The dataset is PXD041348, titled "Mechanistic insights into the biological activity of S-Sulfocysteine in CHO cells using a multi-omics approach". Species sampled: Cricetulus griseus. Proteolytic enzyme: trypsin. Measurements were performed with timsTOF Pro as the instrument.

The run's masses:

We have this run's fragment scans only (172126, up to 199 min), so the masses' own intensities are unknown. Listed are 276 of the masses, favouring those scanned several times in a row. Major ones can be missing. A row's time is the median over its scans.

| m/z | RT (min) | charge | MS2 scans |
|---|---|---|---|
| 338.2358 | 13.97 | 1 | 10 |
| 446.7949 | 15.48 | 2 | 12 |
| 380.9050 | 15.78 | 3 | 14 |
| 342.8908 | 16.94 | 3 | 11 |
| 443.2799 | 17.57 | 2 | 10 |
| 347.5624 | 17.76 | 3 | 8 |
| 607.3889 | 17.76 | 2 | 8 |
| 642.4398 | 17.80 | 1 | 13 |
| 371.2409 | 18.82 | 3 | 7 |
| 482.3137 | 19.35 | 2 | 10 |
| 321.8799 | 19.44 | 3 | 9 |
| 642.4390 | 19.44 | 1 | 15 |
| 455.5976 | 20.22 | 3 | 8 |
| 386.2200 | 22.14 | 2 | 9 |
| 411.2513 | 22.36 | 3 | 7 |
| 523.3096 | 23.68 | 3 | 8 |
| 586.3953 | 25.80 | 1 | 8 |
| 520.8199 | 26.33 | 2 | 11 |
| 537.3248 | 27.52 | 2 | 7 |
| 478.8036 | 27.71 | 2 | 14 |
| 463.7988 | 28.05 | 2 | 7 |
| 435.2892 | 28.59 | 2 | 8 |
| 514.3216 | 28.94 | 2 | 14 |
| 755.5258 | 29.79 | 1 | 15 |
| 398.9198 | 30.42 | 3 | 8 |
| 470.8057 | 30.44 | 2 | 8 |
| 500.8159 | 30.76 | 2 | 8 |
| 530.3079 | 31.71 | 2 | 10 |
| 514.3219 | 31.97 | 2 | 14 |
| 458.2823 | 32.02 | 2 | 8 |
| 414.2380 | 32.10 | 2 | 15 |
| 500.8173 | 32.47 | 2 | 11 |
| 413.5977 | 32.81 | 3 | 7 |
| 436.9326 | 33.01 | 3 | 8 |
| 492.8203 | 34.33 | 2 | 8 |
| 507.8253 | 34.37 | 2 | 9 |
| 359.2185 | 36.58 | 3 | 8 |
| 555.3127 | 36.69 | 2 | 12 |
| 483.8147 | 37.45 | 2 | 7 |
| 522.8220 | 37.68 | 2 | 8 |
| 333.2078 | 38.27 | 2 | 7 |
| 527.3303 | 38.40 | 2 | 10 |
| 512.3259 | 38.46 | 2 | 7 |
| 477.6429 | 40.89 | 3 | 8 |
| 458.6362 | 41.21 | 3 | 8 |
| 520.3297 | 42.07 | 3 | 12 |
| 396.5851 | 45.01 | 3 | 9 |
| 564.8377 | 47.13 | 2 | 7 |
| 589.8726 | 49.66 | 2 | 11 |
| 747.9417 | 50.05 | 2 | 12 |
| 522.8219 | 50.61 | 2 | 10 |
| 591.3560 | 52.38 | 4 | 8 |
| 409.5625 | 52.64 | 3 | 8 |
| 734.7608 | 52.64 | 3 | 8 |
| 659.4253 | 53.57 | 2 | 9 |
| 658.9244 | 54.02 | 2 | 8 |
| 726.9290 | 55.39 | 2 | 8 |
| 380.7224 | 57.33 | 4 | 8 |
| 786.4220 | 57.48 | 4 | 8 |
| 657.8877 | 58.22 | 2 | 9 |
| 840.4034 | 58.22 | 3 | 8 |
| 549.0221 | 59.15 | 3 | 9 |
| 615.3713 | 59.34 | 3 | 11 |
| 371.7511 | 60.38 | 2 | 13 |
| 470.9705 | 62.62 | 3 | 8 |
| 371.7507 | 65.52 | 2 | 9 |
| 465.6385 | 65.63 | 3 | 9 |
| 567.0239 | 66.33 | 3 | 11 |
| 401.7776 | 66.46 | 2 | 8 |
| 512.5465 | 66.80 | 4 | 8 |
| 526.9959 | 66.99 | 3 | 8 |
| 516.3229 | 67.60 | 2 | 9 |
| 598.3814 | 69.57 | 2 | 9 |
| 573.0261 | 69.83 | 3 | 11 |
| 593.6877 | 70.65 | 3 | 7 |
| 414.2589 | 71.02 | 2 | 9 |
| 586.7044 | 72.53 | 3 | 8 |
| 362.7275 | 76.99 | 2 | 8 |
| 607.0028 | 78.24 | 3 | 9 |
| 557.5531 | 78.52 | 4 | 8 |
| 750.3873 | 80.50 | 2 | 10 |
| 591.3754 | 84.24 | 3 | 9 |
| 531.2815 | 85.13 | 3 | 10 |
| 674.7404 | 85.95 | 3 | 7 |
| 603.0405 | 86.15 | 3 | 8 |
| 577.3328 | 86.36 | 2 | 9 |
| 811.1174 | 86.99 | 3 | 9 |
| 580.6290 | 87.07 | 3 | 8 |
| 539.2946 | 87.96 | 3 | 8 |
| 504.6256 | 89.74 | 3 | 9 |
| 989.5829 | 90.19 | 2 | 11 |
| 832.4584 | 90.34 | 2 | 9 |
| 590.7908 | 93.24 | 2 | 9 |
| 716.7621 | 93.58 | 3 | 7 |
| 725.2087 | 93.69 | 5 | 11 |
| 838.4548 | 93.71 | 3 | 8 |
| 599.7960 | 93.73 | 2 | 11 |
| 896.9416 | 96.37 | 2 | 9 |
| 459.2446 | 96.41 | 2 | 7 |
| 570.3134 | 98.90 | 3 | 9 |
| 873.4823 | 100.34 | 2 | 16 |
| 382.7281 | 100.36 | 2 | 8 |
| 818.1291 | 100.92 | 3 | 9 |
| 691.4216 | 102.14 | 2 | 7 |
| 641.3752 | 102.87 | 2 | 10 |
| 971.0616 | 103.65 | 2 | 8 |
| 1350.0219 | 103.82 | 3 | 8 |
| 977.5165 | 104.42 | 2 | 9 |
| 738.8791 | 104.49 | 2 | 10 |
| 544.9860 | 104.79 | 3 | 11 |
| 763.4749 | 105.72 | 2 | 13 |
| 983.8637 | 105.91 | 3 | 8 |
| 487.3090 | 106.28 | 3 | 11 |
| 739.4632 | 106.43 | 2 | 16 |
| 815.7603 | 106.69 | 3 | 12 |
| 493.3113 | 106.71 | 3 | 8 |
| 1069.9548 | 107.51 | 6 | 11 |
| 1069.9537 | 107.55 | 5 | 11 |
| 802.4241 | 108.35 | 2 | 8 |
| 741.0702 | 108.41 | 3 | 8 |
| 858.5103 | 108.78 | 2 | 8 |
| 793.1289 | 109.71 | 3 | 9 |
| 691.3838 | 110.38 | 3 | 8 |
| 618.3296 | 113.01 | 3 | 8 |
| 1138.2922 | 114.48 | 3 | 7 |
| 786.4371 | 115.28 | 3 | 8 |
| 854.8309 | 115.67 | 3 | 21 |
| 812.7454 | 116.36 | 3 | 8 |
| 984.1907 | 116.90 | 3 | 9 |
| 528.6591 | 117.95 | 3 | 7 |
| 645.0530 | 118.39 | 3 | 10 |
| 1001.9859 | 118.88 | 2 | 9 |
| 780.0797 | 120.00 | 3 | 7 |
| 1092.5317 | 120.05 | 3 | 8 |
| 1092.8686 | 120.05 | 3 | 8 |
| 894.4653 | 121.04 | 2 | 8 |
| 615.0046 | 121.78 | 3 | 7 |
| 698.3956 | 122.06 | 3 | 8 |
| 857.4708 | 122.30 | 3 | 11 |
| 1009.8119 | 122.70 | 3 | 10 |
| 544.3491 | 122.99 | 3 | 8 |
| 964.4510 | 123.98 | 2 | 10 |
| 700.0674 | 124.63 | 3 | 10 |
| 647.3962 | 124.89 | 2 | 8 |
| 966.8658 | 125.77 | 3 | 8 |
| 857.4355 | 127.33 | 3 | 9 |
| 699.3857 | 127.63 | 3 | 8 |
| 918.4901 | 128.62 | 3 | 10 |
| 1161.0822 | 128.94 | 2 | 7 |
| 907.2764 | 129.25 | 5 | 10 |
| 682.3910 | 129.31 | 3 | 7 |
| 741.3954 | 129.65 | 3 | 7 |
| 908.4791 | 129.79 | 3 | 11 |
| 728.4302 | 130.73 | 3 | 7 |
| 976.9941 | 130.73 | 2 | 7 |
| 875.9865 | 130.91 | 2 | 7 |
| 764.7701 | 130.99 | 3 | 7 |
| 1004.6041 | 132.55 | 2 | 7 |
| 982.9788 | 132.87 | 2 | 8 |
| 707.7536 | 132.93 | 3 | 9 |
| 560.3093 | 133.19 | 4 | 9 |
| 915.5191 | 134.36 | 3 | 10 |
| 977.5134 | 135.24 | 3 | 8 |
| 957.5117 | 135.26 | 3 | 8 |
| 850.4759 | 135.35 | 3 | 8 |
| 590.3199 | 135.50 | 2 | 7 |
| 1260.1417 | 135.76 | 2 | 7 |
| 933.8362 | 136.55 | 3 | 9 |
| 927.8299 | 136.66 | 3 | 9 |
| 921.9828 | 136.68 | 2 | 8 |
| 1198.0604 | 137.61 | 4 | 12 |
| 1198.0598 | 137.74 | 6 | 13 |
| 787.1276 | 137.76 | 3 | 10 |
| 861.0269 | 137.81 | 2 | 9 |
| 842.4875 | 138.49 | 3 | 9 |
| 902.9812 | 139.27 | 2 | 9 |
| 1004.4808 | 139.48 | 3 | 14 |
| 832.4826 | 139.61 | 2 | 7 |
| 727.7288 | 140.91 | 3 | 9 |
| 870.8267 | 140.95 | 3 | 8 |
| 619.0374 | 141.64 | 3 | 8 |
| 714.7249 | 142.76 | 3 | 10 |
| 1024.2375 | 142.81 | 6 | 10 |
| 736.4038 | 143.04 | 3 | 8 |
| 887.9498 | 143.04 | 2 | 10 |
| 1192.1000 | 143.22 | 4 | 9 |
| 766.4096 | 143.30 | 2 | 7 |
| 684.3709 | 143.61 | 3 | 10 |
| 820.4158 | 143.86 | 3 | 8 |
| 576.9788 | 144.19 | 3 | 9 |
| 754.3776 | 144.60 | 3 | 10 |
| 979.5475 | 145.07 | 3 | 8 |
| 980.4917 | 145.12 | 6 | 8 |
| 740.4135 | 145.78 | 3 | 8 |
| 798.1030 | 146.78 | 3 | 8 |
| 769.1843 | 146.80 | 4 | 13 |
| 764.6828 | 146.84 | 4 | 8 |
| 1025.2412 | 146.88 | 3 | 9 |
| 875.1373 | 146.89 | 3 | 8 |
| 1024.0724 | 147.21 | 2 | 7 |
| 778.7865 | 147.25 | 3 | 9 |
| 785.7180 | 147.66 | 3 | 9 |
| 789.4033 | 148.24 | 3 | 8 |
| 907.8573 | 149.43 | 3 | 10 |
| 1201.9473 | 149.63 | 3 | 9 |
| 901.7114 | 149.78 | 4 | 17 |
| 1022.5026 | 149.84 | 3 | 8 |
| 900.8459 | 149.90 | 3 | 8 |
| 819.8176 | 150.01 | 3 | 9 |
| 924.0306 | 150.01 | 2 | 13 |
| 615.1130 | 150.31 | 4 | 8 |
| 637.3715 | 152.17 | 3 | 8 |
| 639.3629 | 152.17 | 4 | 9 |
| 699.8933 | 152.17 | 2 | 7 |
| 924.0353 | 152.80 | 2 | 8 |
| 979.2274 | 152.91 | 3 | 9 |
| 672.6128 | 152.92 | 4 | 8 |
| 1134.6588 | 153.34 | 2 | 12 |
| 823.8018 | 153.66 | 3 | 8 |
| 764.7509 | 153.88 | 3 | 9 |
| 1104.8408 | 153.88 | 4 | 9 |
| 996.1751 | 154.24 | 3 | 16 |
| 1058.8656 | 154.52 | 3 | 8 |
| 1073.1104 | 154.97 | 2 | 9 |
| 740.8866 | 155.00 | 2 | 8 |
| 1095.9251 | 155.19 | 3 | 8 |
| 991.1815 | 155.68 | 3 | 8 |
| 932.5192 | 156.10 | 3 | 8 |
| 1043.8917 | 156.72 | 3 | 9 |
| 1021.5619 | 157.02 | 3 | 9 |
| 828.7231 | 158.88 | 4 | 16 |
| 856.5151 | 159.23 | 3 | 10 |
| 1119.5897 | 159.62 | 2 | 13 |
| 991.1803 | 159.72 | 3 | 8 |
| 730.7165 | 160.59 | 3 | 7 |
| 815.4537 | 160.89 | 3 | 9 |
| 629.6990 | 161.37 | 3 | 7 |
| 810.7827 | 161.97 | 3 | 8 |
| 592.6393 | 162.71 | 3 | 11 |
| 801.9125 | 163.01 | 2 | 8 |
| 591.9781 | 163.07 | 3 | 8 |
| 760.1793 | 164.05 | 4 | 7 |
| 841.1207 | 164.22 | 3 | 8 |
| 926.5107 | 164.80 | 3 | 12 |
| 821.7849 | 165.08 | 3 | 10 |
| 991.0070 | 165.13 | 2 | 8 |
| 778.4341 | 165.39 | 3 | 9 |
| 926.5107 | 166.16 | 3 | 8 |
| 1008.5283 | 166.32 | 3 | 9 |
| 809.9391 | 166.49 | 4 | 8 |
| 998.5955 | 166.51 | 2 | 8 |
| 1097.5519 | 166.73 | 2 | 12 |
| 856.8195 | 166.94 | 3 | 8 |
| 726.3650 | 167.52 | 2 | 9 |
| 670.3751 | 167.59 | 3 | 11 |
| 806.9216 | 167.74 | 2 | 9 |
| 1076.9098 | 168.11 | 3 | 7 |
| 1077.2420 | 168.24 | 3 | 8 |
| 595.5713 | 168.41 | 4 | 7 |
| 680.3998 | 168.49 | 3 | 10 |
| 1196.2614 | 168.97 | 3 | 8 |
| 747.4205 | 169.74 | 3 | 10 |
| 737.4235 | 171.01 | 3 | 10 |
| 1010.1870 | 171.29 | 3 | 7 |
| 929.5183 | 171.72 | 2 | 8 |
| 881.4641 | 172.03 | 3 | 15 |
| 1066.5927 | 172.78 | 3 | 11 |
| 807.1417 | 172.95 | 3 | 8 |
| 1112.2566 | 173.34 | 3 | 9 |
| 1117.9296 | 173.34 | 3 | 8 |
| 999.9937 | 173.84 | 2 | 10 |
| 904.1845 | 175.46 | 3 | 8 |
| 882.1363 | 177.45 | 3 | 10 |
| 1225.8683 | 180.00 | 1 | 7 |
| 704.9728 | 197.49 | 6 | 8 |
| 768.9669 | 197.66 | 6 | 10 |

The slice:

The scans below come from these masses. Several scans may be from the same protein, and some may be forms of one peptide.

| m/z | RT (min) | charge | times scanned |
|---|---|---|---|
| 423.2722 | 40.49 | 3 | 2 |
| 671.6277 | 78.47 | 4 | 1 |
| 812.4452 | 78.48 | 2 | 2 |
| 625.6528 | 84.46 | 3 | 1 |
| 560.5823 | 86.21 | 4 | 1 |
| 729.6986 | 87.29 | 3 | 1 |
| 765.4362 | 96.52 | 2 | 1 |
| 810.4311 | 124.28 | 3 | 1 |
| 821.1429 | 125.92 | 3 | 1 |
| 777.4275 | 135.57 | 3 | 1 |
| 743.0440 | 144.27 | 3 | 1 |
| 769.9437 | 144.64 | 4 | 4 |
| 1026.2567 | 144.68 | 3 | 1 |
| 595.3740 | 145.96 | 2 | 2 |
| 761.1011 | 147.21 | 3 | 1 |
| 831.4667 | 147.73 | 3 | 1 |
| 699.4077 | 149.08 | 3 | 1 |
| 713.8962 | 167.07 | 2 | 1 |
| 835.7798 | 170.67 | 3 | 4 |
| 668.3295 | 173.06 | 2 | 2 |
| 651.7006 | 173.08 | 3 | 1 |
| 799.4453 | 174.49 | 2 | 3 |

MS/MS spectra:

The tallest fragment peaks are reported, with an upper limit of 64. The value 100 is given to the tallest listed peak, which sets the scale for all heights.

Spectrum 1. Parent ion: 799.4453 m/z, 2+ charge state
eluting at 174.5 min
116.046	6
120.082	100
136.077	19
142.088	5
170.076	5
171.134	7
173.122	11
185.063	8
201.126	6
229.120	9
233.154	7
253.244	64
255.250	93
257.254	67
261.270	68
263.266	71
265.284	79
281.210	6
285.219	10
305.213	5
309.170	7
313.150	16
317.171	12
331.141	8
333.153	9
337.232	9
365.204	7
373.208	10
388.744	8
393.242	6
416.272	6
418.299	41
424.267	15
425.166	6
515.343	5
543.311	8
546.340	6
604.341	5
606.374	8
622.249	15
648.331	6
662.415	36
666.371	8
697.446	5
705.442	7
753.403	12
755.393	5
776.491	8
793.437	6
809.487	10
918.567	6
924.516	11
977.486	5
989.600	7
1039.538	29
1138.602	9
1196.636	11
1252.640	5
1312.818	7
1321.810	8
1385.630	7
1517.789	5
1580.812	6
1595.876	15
Candidate: [TMTpro]-IPFFDDVGAVTL (very high, 99%)
Source protein: SCY1-like protein 2 isoform X2 (LOC103160199, A0A9J7J7E3)
Ion assignments: immonium F 120.082, b1+ 418.299, b3+ 662.415, b6+ 1039.538, internal-PFFDD 622.249, b5+ 924.516, b4+ 809.487, b7+ 1138.602, y2+ 233.154, tag ion 305.213, b2+ 515.343

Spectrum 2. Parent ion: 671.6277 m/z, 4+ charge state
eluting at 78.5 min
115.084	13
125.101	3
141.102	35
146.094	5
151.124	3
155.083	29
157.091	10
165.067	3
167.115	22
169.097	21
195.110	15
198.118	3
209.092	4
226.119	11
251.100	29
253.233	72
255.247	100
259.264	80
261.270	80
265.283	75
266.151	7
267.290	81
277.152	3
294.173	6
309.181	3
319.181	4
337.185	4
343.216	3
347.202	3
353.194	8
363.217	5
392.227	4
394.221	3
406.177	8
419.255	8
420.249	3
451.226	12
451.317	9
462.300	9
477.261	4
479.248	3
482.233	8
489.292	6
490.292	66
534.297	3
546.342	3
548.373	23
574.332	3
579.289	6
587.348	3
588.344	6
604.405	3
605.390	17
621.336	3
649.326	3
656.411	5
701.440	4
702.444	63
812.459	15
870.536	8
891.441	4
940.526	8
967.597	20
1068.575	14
Candidate: [TMTpro]-GGAPPQQQPGASPPAAPPAPGPK[TMTpro] (very high, 99%)
Source protein: glutaminase (A0A8C2M5K9)
Ion assignments: b3+ 490.292, y4+ 702.444, y2+ 548.373, y7+ 967.597, y3+ 605.390, b6+ 812.459, b8+ 1068.575, internal-PPQQ 451.226, internal-GAP 226.119, y1+ 451.317, a3+ 462.300, y6+ 870.536, internal-PQQQ 482.233, b2+ 419.255, b7+ 940.526, internal-APP 266.151, internal-PPQQQ 579.289, internal-PPAA 337.185, b4+ 587.348, y4-NH3++ 343.216

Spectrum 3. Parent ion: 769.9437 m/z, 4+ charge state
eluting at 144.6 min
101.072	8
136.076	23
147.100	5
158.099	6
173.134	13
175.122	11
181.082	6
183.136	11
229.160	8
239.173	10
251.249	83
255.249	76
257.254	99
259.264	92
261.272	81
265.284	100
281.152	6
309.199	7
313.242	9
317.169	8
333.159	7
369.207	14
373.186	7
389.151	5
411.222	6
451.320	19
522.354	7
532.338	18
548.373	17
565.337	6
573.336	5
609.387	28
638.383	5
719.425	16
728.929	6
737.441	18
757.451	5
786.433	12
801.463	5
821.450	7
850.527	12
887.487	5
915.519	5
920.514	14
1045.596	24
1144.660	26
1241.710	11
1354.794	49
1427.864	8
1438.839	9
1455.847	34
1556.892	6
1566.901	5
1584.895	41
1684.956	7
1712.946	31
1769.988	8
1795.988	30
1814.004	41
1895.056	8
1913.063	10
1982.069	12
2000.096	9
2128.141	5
Candidate: [TMTpro]-VALRGEDVPLTEQTVSQVLQSAK[TMTpro] (very high, 99%)
Source protein: Coatomer subunit zeta (Copz1, A0A8C2QH73)
Ion assignments: b10+ 1354.794, b14+ 1814.004, b12+ 1584.895, b11+ 1455.847, b13+ 1712.946, b14-H2O+ 1795.988, y3+ 609.387, b8+ 1144.660, b7+ 1045.596, y1+ 451.320, y4+ 737.441, y4-H2O+ 719.425, b16-H2O+ 1982.069, y5+ 850.527, b9+ 1241.710, b15+ 1913.063, b11-NH3+ 1438.839, b16+ 2000.096, immonium Q 101.072, b15-H2O+ 1895.056, y2+ 522.354, a13+ 1684.956, a12+ 1556.892, b17+ 2128.141, b12-H2O+ 1566.901

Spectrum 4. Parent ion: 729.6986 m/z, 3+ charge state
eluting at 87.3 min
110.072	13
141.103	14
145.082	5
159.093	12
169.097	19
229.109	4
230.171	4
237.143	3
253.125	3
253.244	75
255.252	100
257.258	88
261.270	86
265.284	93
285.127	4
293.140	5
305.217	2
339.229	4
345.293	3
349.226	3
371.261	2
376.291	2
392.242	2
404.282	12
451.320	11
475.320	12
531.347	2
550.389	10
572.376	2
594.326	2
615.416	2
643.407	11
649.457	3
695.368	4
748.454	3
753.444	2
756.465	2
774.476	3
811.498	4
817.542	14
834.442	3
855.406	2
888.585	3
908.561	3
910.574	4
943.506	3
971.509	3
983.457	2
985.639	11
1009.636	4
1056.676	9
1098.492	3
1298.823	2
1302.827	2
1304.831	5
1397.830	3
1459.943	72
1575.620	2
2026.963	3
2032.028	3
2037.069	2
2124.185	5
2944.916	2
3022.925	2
Candidate: [TMTpro]-SMATC[Carbamidomethyl]GADWESHVK[TMTpro] (high, 90%)
Source protein: Sugar phosphate phosphatase (Armt1, G3GU16)
Ion assignments: immonium H 110.072, immonium W 159.093, y1+ 451.320, y2+ 550.389, b4+ 695.368, y4+ 774.476, b8+ 1098.492, tag ion 305.217, b3+ 594.326, b7+ 983.457, b1+ 392.242, b5+ 855.406, y4-H2O+ 756.465
Further peaks fit a co-eluting peptide: [TMTpro]-VAPAPAVVK[TMTpro] (2+), giving b2+ 475.320, b3+ 572.376, b4+ 643.407, y3+ 649.457, b6+ 811.498, y5+ 817.542, y6+ 888.585, b7+ 910.574, y7+ 985.639, b8+ 1009.636, y8+ 1056.676

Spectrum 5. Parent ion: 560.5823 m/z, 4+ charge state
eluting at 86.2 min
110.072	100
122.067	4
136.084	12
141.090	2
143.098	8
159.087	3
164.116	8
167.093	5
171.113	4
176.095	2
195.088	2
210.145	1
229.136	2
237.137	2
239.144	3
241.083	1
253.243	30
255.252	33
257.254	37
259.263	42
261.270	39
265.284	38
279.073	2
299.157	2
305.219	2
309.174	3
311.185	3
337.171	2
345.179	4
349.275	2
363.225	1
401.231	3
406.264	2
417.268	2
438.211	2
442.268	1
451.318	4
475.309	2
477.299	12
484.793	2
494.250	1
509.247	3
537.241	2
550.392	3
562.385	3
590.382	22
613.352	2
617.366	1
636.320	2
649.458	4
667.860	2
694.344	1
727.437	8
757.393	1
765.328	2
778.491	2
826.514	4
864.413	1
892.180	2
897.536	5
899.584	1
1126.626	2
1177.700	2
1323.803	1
Candidate: [TMTpro]-TALHVAAAEGHVEVVK[TMTpro] (very high, 99%)
Source protein: glutaminase (A0A8C2M5K9)
Ion assignments: immonium H 110.072, b3+ 590.382, b2+ 477.299, b4+ 727.437, b6+ 897.536, b5+ 826.514, y1+ 451.318, y3+ 649.458, a3+ 562.385, y2+ 550.392, b7++ 484.793, b1+ 406.264, y4+ 778.491, b10++ 613.352

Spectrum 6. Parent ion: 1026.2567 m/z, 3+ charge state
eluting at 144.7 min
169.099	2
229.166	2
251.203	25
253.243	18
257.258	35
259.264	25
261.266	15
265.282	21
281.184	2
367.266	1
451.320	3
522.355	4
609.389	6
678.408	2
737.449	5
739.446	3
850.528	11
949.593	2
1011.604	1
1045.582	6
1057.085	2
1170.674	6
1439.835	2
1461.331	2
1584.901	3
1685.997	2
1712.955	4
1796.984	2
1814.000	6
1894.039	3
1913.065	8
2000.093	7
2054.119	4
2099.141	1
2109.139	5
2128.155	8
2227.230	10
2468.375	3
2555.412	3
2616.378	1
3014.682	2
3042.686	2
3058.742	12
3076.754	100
Same neutral mass as scan 3, in a different charge state and at about the same time. Recurring here: scan 3's b15+, b16+, b17+, y1+, y2+, y3+, y4+ and y5+.
Candidate: [TMTpro]-VALRGEDVPLTEQTVSQVLQSAK[TMTpro] (very high, 99%)
Source protein: Coatomer subunit zeta (Copz1, A0A8C2QH73)
Ion assignments: precursor+ 3076.754, y5+ 850.528, b18+ 2227.230, b17+ 2128.155, b15+ 1913.065, b16+ 2000.093, b14+ 1814.000, y3+ 609.389, b7+ 1045.582, b19++ 1170.674, y4+ 737.449, y2+ 522.355, b13+ 1712.955, b12+ 1584.901, y1+ 451.320, b20+ 2468.375, b21+ 2555.412, y6+ 949.593, b14-NH3+ 1796.984

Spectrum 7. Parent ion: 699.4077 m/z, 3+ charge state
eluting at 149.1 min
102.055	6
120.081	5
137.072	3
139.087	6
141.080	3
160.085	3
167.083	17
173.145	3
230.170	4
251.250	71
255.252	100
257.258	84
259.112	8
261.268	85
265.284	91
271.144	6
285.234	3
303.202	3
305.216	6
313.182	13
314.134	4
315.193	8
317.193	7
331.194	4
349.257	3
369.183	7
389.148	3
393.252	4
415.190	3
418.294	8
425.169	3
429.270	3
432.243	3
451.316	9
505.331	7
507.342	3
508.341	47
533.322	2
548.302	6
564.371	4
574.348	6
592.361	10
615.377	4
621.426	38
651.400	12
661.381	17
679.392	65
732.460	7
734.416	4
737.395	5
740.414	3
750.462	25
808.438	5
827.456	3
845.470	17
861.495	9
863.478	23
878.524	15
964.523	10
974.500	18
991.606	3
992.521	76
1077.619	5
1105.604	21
Candidate: [TMTpro]-LSSSPSEILQELGK[TMTpro] (very high, 99%)
Source protein: glutaminase (A0A8C2M5K9)
Ion assignments: b7+ 992.521, b4+ 679.392, y2+ 508.341, y3+ 621.426, y4+ 750.462, b6+ 863.478, b8+ 1105.604, b7-H2O+ 974.500, b6-H2O+ 845.470, b4-H2O+ 661.381, y5+ 878.524, a4+ 651.400, a7+ 964.523, b3+ 592.361, y5-NH3+ 861.495, y1+ 451.316, b1+ 418.294, y4-H2O+ 732.460, b2+ 505.331, tag ion 305.216, b3-H2O+ 574.348, immonium E 102.055, a3+ 564.371, internal-PSE 314.134, y6+ 991.606

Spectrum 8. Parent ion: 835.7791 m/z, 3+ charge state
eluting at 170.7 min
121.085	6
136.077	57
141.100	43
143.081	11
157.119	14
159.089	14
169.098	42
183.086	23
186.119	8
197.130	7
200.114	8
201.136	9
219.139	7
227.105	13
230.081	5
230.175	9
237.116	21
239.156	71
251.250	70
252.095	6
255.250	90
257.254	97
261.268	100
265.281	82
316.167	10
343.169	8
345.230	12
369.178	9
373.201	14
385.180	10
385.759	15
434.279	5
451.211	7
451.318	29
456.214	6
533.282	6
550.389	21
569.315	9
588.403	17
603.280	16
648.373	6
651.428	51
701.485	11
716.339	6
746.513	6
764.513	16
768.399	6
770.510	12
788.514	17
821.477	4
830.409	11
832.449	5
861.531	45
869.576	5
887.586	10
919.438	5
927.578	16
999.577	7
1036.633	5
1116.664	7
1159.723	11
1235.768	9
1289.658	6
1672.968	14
Candidate: [Acetyl]-ASSPAFLSAQDVGSFAYLTVK[TMTpro] (high, 90%)
Source protein: Sugar phosphate phosphatase (Armt1, G3GU16)
Ion assignments: immonium Y 136.077, y3+ 651.428, y1+ 451.318, y2+ 550.389, y4+ 764.513, b6+ 603.280, y5+ 927.578, y4-H2O+ 746.513, b5+ 456.214

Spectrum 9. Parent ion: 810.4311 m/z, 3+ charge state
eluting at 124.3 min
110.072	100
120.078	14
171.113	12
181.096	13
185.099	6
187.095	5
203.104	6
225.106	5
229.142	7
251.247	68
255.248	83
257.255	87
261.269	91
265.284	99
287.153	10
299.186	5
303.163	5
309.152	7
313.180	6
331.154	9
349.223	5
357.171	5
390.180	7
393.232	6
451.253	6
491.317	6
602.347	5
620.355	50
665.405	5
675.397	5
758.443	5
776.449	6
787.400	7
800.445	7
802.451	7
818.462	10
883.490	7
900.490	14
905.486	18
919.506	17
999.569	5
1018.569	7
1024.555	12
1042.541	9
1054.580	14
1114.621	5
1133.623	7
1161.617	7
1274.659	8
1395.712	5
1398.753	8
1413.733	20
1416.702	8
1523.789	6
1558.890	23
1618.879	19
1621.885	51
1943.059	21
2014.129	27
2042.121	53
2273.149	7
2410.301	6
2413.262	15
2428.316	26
Candidate: [TMTpro]-EQLTEHLC[Carbamidomethyl]TIIQQNELR (very high, 99%)
Source protein: RAB6-interacting golgin (Gorab, G3HPM4)
Ion assignments: immonium H 110.072, b5+ 905.486, y7+ 900.490, b6-H2O+ 1024.555, b6+ 1042.541, y10+ 1274.659, b9+ 1416.702, y6+ 787.400, b4+ 776.449, y9+ 1114.621, b3+ 675.397, b4-H2O+ 758.443

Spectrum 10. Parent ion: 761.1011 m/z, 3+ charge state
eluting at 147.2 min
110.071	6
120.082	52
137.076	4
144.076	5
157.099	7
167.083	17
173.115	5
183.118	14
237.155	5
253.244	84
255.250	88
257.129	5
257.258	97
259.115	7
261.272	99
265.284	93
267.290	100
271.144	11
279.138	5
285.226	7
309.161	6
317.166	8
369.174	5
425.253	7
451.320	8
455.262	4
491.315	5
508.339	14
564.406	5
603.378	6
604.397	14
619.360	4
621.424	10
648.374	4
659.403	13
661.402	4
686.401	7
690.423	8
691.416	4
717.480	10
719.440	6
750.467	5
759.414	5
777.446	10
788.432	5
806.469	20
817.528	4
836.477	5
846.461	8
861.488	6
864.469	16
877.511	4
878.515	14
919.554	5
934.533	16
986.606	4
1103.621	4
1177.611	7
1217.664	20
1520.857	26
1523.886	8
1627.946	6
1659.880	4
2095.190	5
Compared with scan 7, this peptide measures about 185.08 Da heavier. Recurring here: that scan's y1+, y2+, y3+, y4+ and y5+. Moved by the same mass: that scan's b1+ to 603.378 (b4+ here), b2+ to 690.423 (b5+ here), b3+ to 777.446 (b6+ here), b4+ to 864.469 (b7+ here), b7+ to 1177.611 (b10+ here).
Candidate: [TMTpro]-AGGLSSSPSEILQELGK[TMTpro] (high, 90%)
Source protein: glutaminase (A0A8C2M5K9)
Ion assignments: b7+ 864.469, y5+ 878.515, y2+ 508.339, y3-NH3+ 604.397, b6+ 777.446, y3+ 621.424, b5+ 690.423, y1+ 451.320, b7-H2O+ 846.461, b10+ 1177.611, y5-NH3+ 861.488, b4+ 603.378, y4+ 750.467, y2-NH3+ 491.315, a7+ 836.477

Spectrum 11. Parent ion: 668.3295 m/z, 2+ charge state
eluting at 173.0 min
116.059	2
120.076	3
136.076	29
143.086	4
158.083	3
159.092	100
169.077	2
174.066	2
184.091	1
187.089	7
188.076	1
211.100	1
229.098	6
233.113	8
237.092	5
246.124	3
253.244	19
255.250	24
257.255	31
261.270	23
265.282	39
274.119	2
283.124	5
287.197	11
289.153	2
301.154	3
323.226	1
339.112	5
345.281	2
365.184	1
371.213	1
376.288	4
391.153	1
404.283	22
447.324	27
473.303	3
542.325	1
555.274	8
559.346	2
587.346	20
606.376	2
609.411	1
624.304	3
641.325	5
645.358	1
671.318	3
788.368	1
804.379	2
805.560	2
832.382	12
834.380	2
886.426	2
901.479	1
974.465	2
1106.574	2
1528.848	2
Candidate: no peptide assigned

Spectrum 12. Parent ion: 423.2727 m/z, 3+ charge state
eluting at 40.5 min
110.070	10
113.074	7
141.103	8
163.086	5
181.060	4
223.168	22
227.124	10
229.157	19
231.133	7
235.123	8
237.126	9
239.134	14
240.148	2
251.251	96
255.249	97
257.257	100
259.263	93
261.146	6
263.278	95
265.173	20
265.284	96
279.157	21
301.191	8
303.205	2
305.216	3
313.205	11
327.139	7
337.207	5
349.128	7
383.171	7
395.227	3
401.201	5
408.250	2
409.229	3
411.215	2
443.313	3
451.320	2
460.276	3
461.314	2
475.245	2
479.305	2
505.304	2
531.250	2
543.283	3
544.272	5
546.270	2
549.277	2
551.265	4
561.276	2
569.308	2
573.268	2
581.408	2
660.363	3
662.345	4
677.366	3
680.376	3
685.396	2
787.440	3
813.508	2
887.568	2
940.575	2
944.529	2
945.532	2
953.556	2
Candidate: no reliable match

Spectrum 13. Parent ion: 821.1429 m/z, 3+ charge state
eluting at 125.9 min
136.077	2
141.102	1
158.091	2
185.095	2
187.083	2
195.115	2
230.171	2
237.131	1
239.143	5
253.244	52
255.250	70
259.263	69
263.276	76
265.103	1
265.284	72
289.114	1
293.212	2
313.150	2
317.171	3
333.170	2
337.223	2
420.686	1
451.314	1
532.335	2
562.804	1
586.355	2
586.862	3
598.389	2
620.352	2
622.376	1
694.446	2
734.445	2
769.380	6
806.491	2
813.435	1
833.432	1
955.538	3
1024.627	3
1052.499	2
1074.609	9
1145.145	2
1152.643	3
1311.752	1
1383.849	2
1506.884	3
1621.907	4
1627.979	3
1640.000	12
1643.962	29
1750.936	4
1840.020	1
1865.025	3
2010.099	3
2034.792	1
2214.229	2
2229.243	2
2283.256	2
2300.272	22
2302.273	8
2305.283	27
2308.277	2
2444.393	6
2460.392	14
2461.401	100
Candidate: [TMTpro]-NLGEDQLK[TMTpro]DELFK[TMTpro] (high, 90%)
Source protein: Sugar phosphate phosphatase (Armt1, G3GU16)
Ion assignments: precursor+ 2461.401, b10+ 1750.936, b9+ 1621.907, y5+ 955.538, b8+ 1506.884, y3-NH3+ 694.446, y8-NH3++ 806.491, y2+ 598.389, b2+ 532.335, b5+ 833.432, y1+ 451.314

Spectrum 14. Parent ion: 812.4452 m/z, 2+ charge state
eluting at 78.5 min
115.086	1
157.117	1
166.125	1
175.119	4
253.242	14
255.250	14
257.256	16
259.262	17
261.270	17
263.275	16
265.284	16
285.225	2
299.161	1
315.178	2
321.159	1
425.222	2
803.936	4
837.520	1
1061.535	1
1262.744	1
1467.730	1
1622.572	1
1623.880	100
Candidate: [TMTpro]-NAC[Carbamidomethyl]LQTSSLAVR (low, 60%)
Source protein: SCY1-like protein 2 isoform X2 (LOC103160199, A0A9J7J7E3), if the peptide is right
Ion assignments: precursor+ 1623.880, precursor-NH3++ 803.936, y1+ 175.119, b7-H2O+ 1061.535

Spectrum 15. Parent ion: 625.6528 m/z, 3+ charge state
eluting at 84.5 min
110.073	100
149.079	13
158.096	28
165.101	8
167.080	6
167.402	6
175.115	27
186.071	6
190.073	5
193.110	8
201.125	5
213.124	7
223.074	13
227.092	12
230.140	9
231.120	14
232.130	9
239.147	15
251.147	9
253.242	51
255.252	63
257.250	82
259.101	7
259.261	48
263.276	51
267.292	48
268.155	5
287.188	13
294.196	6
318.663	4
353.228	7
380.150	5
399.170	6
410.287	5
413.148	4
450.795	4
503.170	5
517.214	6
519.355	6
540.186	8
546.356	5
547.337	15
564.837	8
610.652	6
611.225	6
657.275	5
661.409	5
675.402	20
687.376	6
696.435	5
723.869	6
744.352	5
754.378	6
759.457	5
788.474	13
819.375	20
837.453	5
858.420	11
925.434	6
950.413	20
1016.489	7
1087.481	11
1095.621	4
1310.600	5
Candidate: [TMTpro]-LEQLHMMQEQQR (high, 90%)
Source protein: SCY1-like protein 2 isoform X2 (LOC103160199, A0A9J7J7E3)
Ion assignments: immonium H 110.073, b3+ 675.402, y7+ 950.413, y6+ 819.375, b2+ 547.337, b4+ 788.474, y8+ 1087.481, a2+ 519.355, y10-H2O+ 1310.600

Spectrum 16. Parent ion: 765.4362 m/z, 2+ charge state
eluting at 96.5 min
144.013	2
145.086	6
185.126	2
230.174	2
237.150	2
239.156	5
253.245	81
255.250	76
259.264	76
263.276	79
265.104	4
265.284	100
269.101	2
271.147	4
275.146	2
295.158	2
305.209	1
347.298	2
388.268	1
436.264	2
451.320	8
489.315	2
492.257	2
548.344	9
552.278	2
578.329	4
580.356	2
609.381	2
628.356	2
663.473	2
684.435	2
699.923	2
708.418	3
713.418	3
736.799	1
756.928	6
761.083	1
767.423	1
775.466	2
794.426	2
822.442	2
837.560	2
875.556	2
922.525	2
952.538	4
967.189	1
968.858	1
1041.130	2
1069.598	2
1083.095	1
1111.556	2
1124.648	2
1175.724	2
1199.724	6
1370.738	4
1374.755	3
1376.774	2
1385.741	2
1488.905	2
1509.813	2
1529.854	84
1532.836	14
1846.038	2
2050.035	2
Candidate: [TMTpro]-LC[Carbamidomethyl]PFQEK[TMTpro] (high, 90%)
Source protein: General transcription factor IIH subunit 1 (H671_3g10391, A0A061IDM7)
Ion assignments: precursor+ 1529.854, y1+ 451.320, precursor-NH3++ 756.928, y5+ 952.538, b2+ 578.329, y3+ 708.418, y2+ 580.356, b4+ 822.442

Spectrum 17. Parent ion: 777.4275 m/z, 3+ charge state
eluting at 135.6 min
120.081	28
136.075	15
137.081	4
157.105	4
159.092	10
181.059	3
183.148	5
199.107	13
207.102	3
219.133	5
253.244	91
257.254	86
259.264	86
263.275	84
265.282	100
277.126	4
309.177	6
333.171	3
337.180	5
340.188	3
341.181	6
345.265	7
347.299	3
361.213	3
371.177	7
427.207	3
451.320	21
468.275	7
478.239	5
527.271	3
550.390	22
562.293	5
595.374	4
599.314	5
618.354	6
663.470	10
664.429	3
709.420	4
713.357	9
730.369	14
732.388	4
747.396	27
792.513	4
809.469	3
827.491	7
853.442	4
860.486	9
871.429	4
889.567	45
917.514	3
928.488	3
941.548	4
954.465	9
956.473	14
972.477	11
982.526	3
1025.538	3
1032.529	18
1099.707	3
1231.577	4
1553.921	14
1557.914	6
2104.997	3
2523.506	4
Candidate: [TMTpro]-YMNTGTVC[Carbamidomethyl]PLPELVK[TMTpro] (very high, 99%)
Source protein: Serine palmitoyltransferase 1 (SPTLC1, O54695)
Ion assignments: y5+ 889.567, y2+ 550.390, y1+ 451.320, immonium Y 136.075, b6+ 972.477, y3+ 663.470, b3+ 713.357, b6-H2O+ 954.465, b1+ 468.275, b2+ 599.314, b5+ 871.429, y4+ 792.513, b8+ 1231.577, y12++ 809.469, y7+ 1099.707

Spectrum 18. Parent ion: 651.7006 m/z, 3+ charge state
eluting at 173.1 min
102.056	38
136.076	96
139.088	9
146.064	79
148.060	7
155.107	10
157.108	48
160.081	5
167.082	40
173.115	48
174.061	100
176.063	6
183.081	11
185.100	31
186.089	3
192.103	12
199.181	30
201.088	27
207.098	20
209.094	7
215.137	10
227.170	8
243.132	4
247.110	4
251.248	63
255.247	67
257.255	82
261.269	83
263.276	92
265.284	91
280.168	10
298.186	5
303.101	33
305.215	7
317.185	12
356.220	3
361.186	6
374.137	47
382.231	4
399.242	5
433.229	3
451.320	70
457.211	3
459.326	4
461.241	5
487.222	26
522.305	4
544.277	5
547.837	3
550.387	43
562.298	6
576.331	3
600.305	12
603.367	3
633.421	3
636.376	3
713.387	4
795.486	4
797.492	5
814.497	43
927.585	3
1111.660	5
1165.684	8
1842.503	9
Candidate: [Acetyl]-MEALILEPSLYTVK[TMTpro] (very high, 99%)
Source protein: Coatomer subunit zeta (Copz1, A0A8C2QH73)
Ion assignments: b1+ 174.061, immonium Y 136.076, a1+ 146.064, y1+ 451.320, b3+ 374.137, y4+ 814.497, y2+ 550.387, immonium E 102.056, b2+ 303.101, b4+ 487.222, b5+ 600.305, tag ion 305.215, internal-PSLY 461.241, y7+ 1111.660, y4-NH3++ 399.242, b6+ 713.387, y5+ 927.585, internal-ILE 356.220, y3-H2O+ 633.421

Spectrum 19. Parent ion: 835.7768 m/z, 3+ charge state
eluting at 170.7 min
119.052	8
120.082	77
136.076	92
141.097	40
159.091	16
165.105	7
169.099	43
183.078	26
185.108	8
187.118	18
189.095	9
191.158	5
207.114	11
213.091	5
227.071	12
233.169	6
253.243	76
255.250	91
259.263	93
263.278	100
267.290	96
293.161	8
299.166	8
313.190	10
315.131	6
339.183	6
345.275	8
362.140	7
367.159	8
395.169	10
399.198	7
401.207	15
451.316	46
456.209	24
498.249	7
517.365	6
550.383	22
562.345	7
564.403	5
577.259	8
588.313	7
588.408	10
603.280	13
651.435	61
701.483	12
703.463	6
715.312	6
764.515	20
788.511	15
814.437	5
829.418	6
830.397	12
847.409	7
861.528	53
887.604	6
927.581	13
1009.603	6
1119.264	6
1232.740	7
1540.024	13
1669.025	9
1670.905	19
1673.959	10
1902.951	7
Same precursor as scan 8 and at about the same time. Shared peaks include that scan's b5+, b6+, y1+, y2+, y3+, y4+ and y5+.
Candidate: [Acetyl]-ASSPAFLSAQDVGSFAYLTVK[TMTpro] (high, 90%)
Source protein: Sugar phosphate phosphatase (Armt1, G3GU16)
Ion assignments: immonium Y 136.076, immonium F 120.082, y3+ 651.435, y1+ 451.316, b2-H2O+ 183.078, b5+ 456.209, y2+ 550.383, y4+ 764.515, y5+ 927.581, b6+ 603.280, b4-H2O+ 367.159, y8+ 1232.740, internal-AQD 315.131

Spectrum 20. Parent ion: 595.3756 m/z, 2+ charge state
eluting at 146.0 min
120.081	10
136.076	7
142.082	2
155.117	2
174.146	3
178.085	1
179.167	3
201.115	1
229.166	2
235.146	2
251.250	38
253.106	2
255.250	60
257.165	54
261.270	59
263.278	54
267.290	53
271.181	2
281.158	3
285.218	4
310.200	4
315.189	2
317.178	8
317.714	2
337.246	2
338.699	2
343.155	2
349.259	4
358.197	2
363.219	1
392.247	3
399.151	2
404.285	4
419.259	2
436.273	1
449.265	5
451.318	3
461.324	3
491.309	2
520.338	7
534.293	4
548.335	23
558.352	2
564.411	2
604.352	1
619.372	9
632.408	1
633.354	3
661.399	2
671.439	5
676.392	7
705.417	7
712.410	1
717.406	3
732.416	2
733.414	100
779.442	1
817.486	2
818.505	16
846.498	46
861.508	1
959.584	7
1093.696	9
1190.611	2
Candidate: [TMTpro]-SGVAGGILLV (very high, 99%)
Source protein: glutaminase (A0A8C2M5K9)
Ion assignments: b6+ 733.414, b7+ 846.498, b3+ 548.335, a7+ 818.505, b4+ 619.372, a6+ 705.417, b5+ 676.392, a3+ 520.338, b8+ 959.584, b2+ 449.265, b1+ 392.247

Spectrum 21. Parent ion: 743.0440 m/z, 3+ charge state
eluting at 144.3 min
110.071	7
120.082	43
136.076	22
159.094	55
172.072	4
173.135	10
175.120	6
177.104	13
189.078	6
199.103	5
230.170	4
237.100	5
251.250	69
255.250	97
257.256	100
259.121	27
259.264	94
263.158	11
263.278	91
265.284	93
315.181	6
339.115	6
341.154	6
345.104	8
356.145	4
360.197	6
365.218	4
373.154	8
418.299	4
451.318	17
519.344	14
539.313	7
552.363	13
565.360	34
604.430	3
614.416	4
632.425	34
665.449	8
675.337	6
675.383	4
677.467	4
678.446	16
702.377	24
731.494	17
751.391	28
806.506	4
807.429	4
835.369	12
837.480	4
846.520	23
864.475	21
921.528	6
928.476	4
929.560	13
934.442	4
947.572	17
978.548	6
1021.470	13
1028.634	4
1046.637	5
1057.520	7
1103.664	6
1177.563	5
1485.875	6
Candidate: [TMTpro]-FSPDLWGVSVC[Carbamidomethyl]TVDGQR (very high, 99%)
Source protein: glutaminase (A0A8C2M5K9)
Ion assignments: immonium F 120.082, b4+ 751.391, b5+ 864.475, y9+ 1021.470, y7+ 835.369, b2+ 539.313, y6+ 675.337, y1+ 175.120, y3+ 360.197, y11+ 1177.563, y8+ 934.442
Further peaks fit a co-eluting peptide: [TMTpro]-LTIVDTVGFGDQINK[TMTpro] (3+), giving y1+ 451.318, b2+ 519.344, y2+ 565.360, b3+ 632.425, y3+ 678.446, b4+ 731.494, y4+ 806.506, b5+ 846.520, y5+ 921.528, b6+ 947.572, y6+ 978.548, b7+ 1046.637, b8+ 1103.664

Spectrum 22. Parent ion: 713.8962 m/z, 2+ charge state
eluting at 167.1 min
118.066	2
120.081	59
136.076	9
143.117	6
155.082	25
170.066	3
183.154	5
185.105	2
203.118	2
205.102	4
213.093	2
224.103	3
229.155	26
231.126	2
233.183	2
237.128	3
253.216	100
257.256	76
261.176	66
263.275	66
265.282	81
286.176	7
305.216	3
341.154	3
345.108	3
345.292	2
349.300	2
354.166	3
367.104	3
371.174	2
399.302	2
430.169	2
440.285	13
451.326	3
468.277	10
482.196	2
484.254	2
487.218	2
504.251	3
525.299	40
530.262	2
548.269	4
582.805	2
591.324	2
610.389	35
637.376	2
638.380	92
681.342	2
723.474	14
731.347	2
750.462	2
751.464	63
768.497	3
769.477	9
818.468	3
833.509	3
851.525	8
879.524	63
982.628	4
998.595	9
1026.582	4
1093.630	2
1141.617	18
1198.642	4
Candidate: [TMTpro]-YGILQFDGPL (very high, 99%)
Source protein: Sugar phosphate phosphatase (Armt1, G3GU16)
Ion assignments: b3+ 638.380, b4+ 751.464, b5+ 879.524, immonium F 120.081, b2+ 525.299, a3+ 610.389, y2+ 229.155, internal-GP 155.082, b7+ 1141.617, a4+ 723.474, a1+ 440.285, b1+ 468.277, a6+ 998.595, immonium Y 136.076, a5+ 851.525, y3+ 286.176, b6+ 1026.582, b8+ 1198.642, y5+ 548.269, tag ion 305.216, y5-H2O+ 530.262

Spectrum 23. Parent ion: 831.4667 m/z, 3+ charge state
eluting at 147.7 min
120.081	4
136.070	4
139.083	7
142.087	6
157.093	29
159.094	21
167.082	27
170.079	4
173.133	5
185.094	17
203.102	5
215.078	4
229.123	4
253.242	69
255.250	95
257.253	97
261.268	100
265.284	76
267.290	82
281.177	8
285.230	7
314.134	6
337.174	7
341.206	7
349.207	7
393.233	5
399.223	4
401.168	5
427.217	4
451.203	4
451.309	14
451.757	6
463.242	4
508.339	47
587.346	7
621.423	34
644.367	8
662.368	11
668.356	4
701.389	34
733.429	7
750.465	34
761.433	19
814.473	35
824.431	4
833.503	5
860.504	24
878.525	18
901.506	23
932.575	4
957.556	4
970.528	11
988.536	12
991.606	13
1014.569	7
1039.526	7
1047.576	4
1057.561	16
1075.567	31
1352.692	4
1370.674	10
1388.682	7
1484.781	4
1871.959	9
Against scan 10, the neutral mass is about 211.10 Da heavier. Shared peaks include that scan's y2+, y3+, y4+ and y5+. Moved by the same mass: scan 10's b4+ to 814.473 (b7+ here), b5+ to 901.506 (b8+ here), b6+ to 988.536 (b9+ here), b7+ to 1075.567 (b10+ here), b10+ to 1388.682 (b13+ here).
Candidate: [TMTpro]-GPGAGGLSSSPSEILQELGK[TMTpro] (very high, 99%)
Source protein: glutaminase (A0A8C2M5K9)
Ion assignments: y2+ 508.339, b7+ 814.473, b6+ 701.389, y3+ 621.423, y4+ 750.465, b10+ 1075.567, b8+ 901.506, y5+ 878.525, b10-H2O+ 1057.561, y6+ 991.606, b9+ 988.536, b9-H2O+ 970.528, b13-H2O+ 1370.674, b17+ 1871.959, b5+ 644.367, b4+ 587.346, b13+ 1388.682, internal-PSE 314.134, internal-SPSE 401.168, internal-PSEILQ 668.356, internal-PSEI 427.217, a10+ 1047.576
Further peaks fit a co-eluting peptide: [TMTpro]-EVEVVPSNMWGGQGLLGASVR (3+), giving b3+ 662.368, b4+ 761.433, b5+ 860.504, b6+ 957.556, y11+ 1014.569

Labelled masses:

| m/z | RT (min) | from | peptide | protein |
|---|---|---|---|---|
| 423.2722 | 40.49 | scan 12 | unknown | - |
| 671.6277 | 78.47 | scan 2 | [TMTpro]-GGAPPQQQPGASPPAAPPAPGPK[TMTpro] | glutaminase (A0A8C2M5K9) |
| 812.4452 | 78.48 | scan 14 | [TMTpro]-NAC[Carbamidomethyl]LQTSSLAVR (uncertain) | SCY1-like protein 2 isoform X2 (A0A9J7J7E3), if the peptide is right |
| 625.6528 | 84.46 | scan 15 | [TMTpro]-LEQLHMMQEQQR | SCY1-like protein 2 isoform X2 (A0A9J7J7E3) |
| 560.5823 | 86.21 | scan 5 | [TMTpro]-TALHVAAAEGHVEVVK[TMTpro] | glutaminase (A0A8C2M5K9) |
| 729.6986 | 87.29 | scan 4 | [TMTpro]-SMATC[Carbamidomethyl]GADWESHVK[TMTpro] | Armt1 |
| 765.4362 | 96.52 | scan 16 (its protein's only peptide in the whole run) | [TMTpro]-LC[Carbamidomethyl]PFQEK[TMTpro] | General transcription factor IIH subunit 1 (A0A061IDM7) (rests on one peptide) |
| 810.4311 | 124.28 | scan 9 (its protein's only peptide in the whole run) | [TMTpro]-EQLTEHLC[Carbamidomethyl]TIIQQNELR | Gorab (rests on one peptide) |
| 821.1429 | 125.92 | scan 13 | [TMTpro]-NLGEDQLK[TMTpro]DELFK[TMTpro] | Armt1 |
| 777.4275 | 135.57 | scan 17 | [TMTpro]-YMNTGTVC[Carbamidomethyl]PLPELVK[TMTpro] | SPTLC1 |
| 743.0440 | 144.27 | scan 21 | [TMTpro]-FSPDLWGVSVC[Carbamidomethyl]TVDGQR | glutaminase (A0A8C2M5K9) |
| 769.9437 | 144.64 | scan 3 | [TMTpro]-VALRGEDVPLTEQTVSQVLQSAK[TMTpro] | Copz1 |
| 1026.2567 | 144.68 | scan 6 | [TMTpro]-VALRGEDVPLTEQTVSQVLQSAK[TMTpro] | Copz1 |
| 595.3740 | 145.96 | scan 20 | [TMTpro]-SGVAGGILLV | glutaminase (A0A8C2M5K9) |
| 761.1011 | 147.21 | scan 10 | [TMTpro]-AGGLSSSPSEILQELGK[TMTpro] | glutaminase (A0A8C2M5K9) |
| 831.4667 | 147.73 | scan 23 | [TMTpro]-GPGAGGLSSSPSEILQELGK[TMTpro] | glutaminase (A0A8C2M5K9) |
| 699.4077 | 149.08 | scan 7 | [TMTpro]-LSSSPSEILQELGK[TMTpro] | glutaminase (A0A8C2M5K9) |
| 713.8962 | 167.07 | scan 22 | [TMTpro]-YGILQFDGPL | Armt1 |
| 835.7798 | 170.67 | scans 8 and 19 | [Acetyl]-ASSPAFLSAQDVGSFAYLTVK[TMTpro] | Armt1 |
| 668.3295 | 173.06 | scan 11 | unknown | - |
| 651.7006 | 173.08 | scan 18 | [Acetyl]-MEALILEPSLYTVK[TMTpro] | Copz1 |
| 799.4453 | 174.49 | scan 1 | [TMTpro]-IPFFDDVGAVTL | SCY1-like protein 2 isoform X2 (A0A9J7J7E3) |

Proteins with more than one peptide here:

- Scans 1 and 15: 2 peptides of SCY1-like protein 2 isoform X2 (LOC103160199, A0A9J7J7E3). These scans cover residues 324-335 and 610-621 of its 929 residues. Scan 14 may belong here too.
- Scans 2, 5, 7, 10, 20, 21 and 23: 7 peptides of glutaminase (A0A8C2M5K9). These scans cover residues 66-108, 258-274, 484-493 and 590-605 of its 671 residues.
- Scans 3, 6 and 18: 2 peptides of Coatomer subunit zeta (Copz1, A0A8C2QH73). These scans cover residues 1-14 and 146-168 of its 177 residues.
- Scans 4, 8, 13, 19 and 22: 4 peptides of Sugar phosphate phosphatase (Armt1, G3GU16). These scans cover residues 2-22, 170-182, 309-322 and 430-439 of its 439 residues.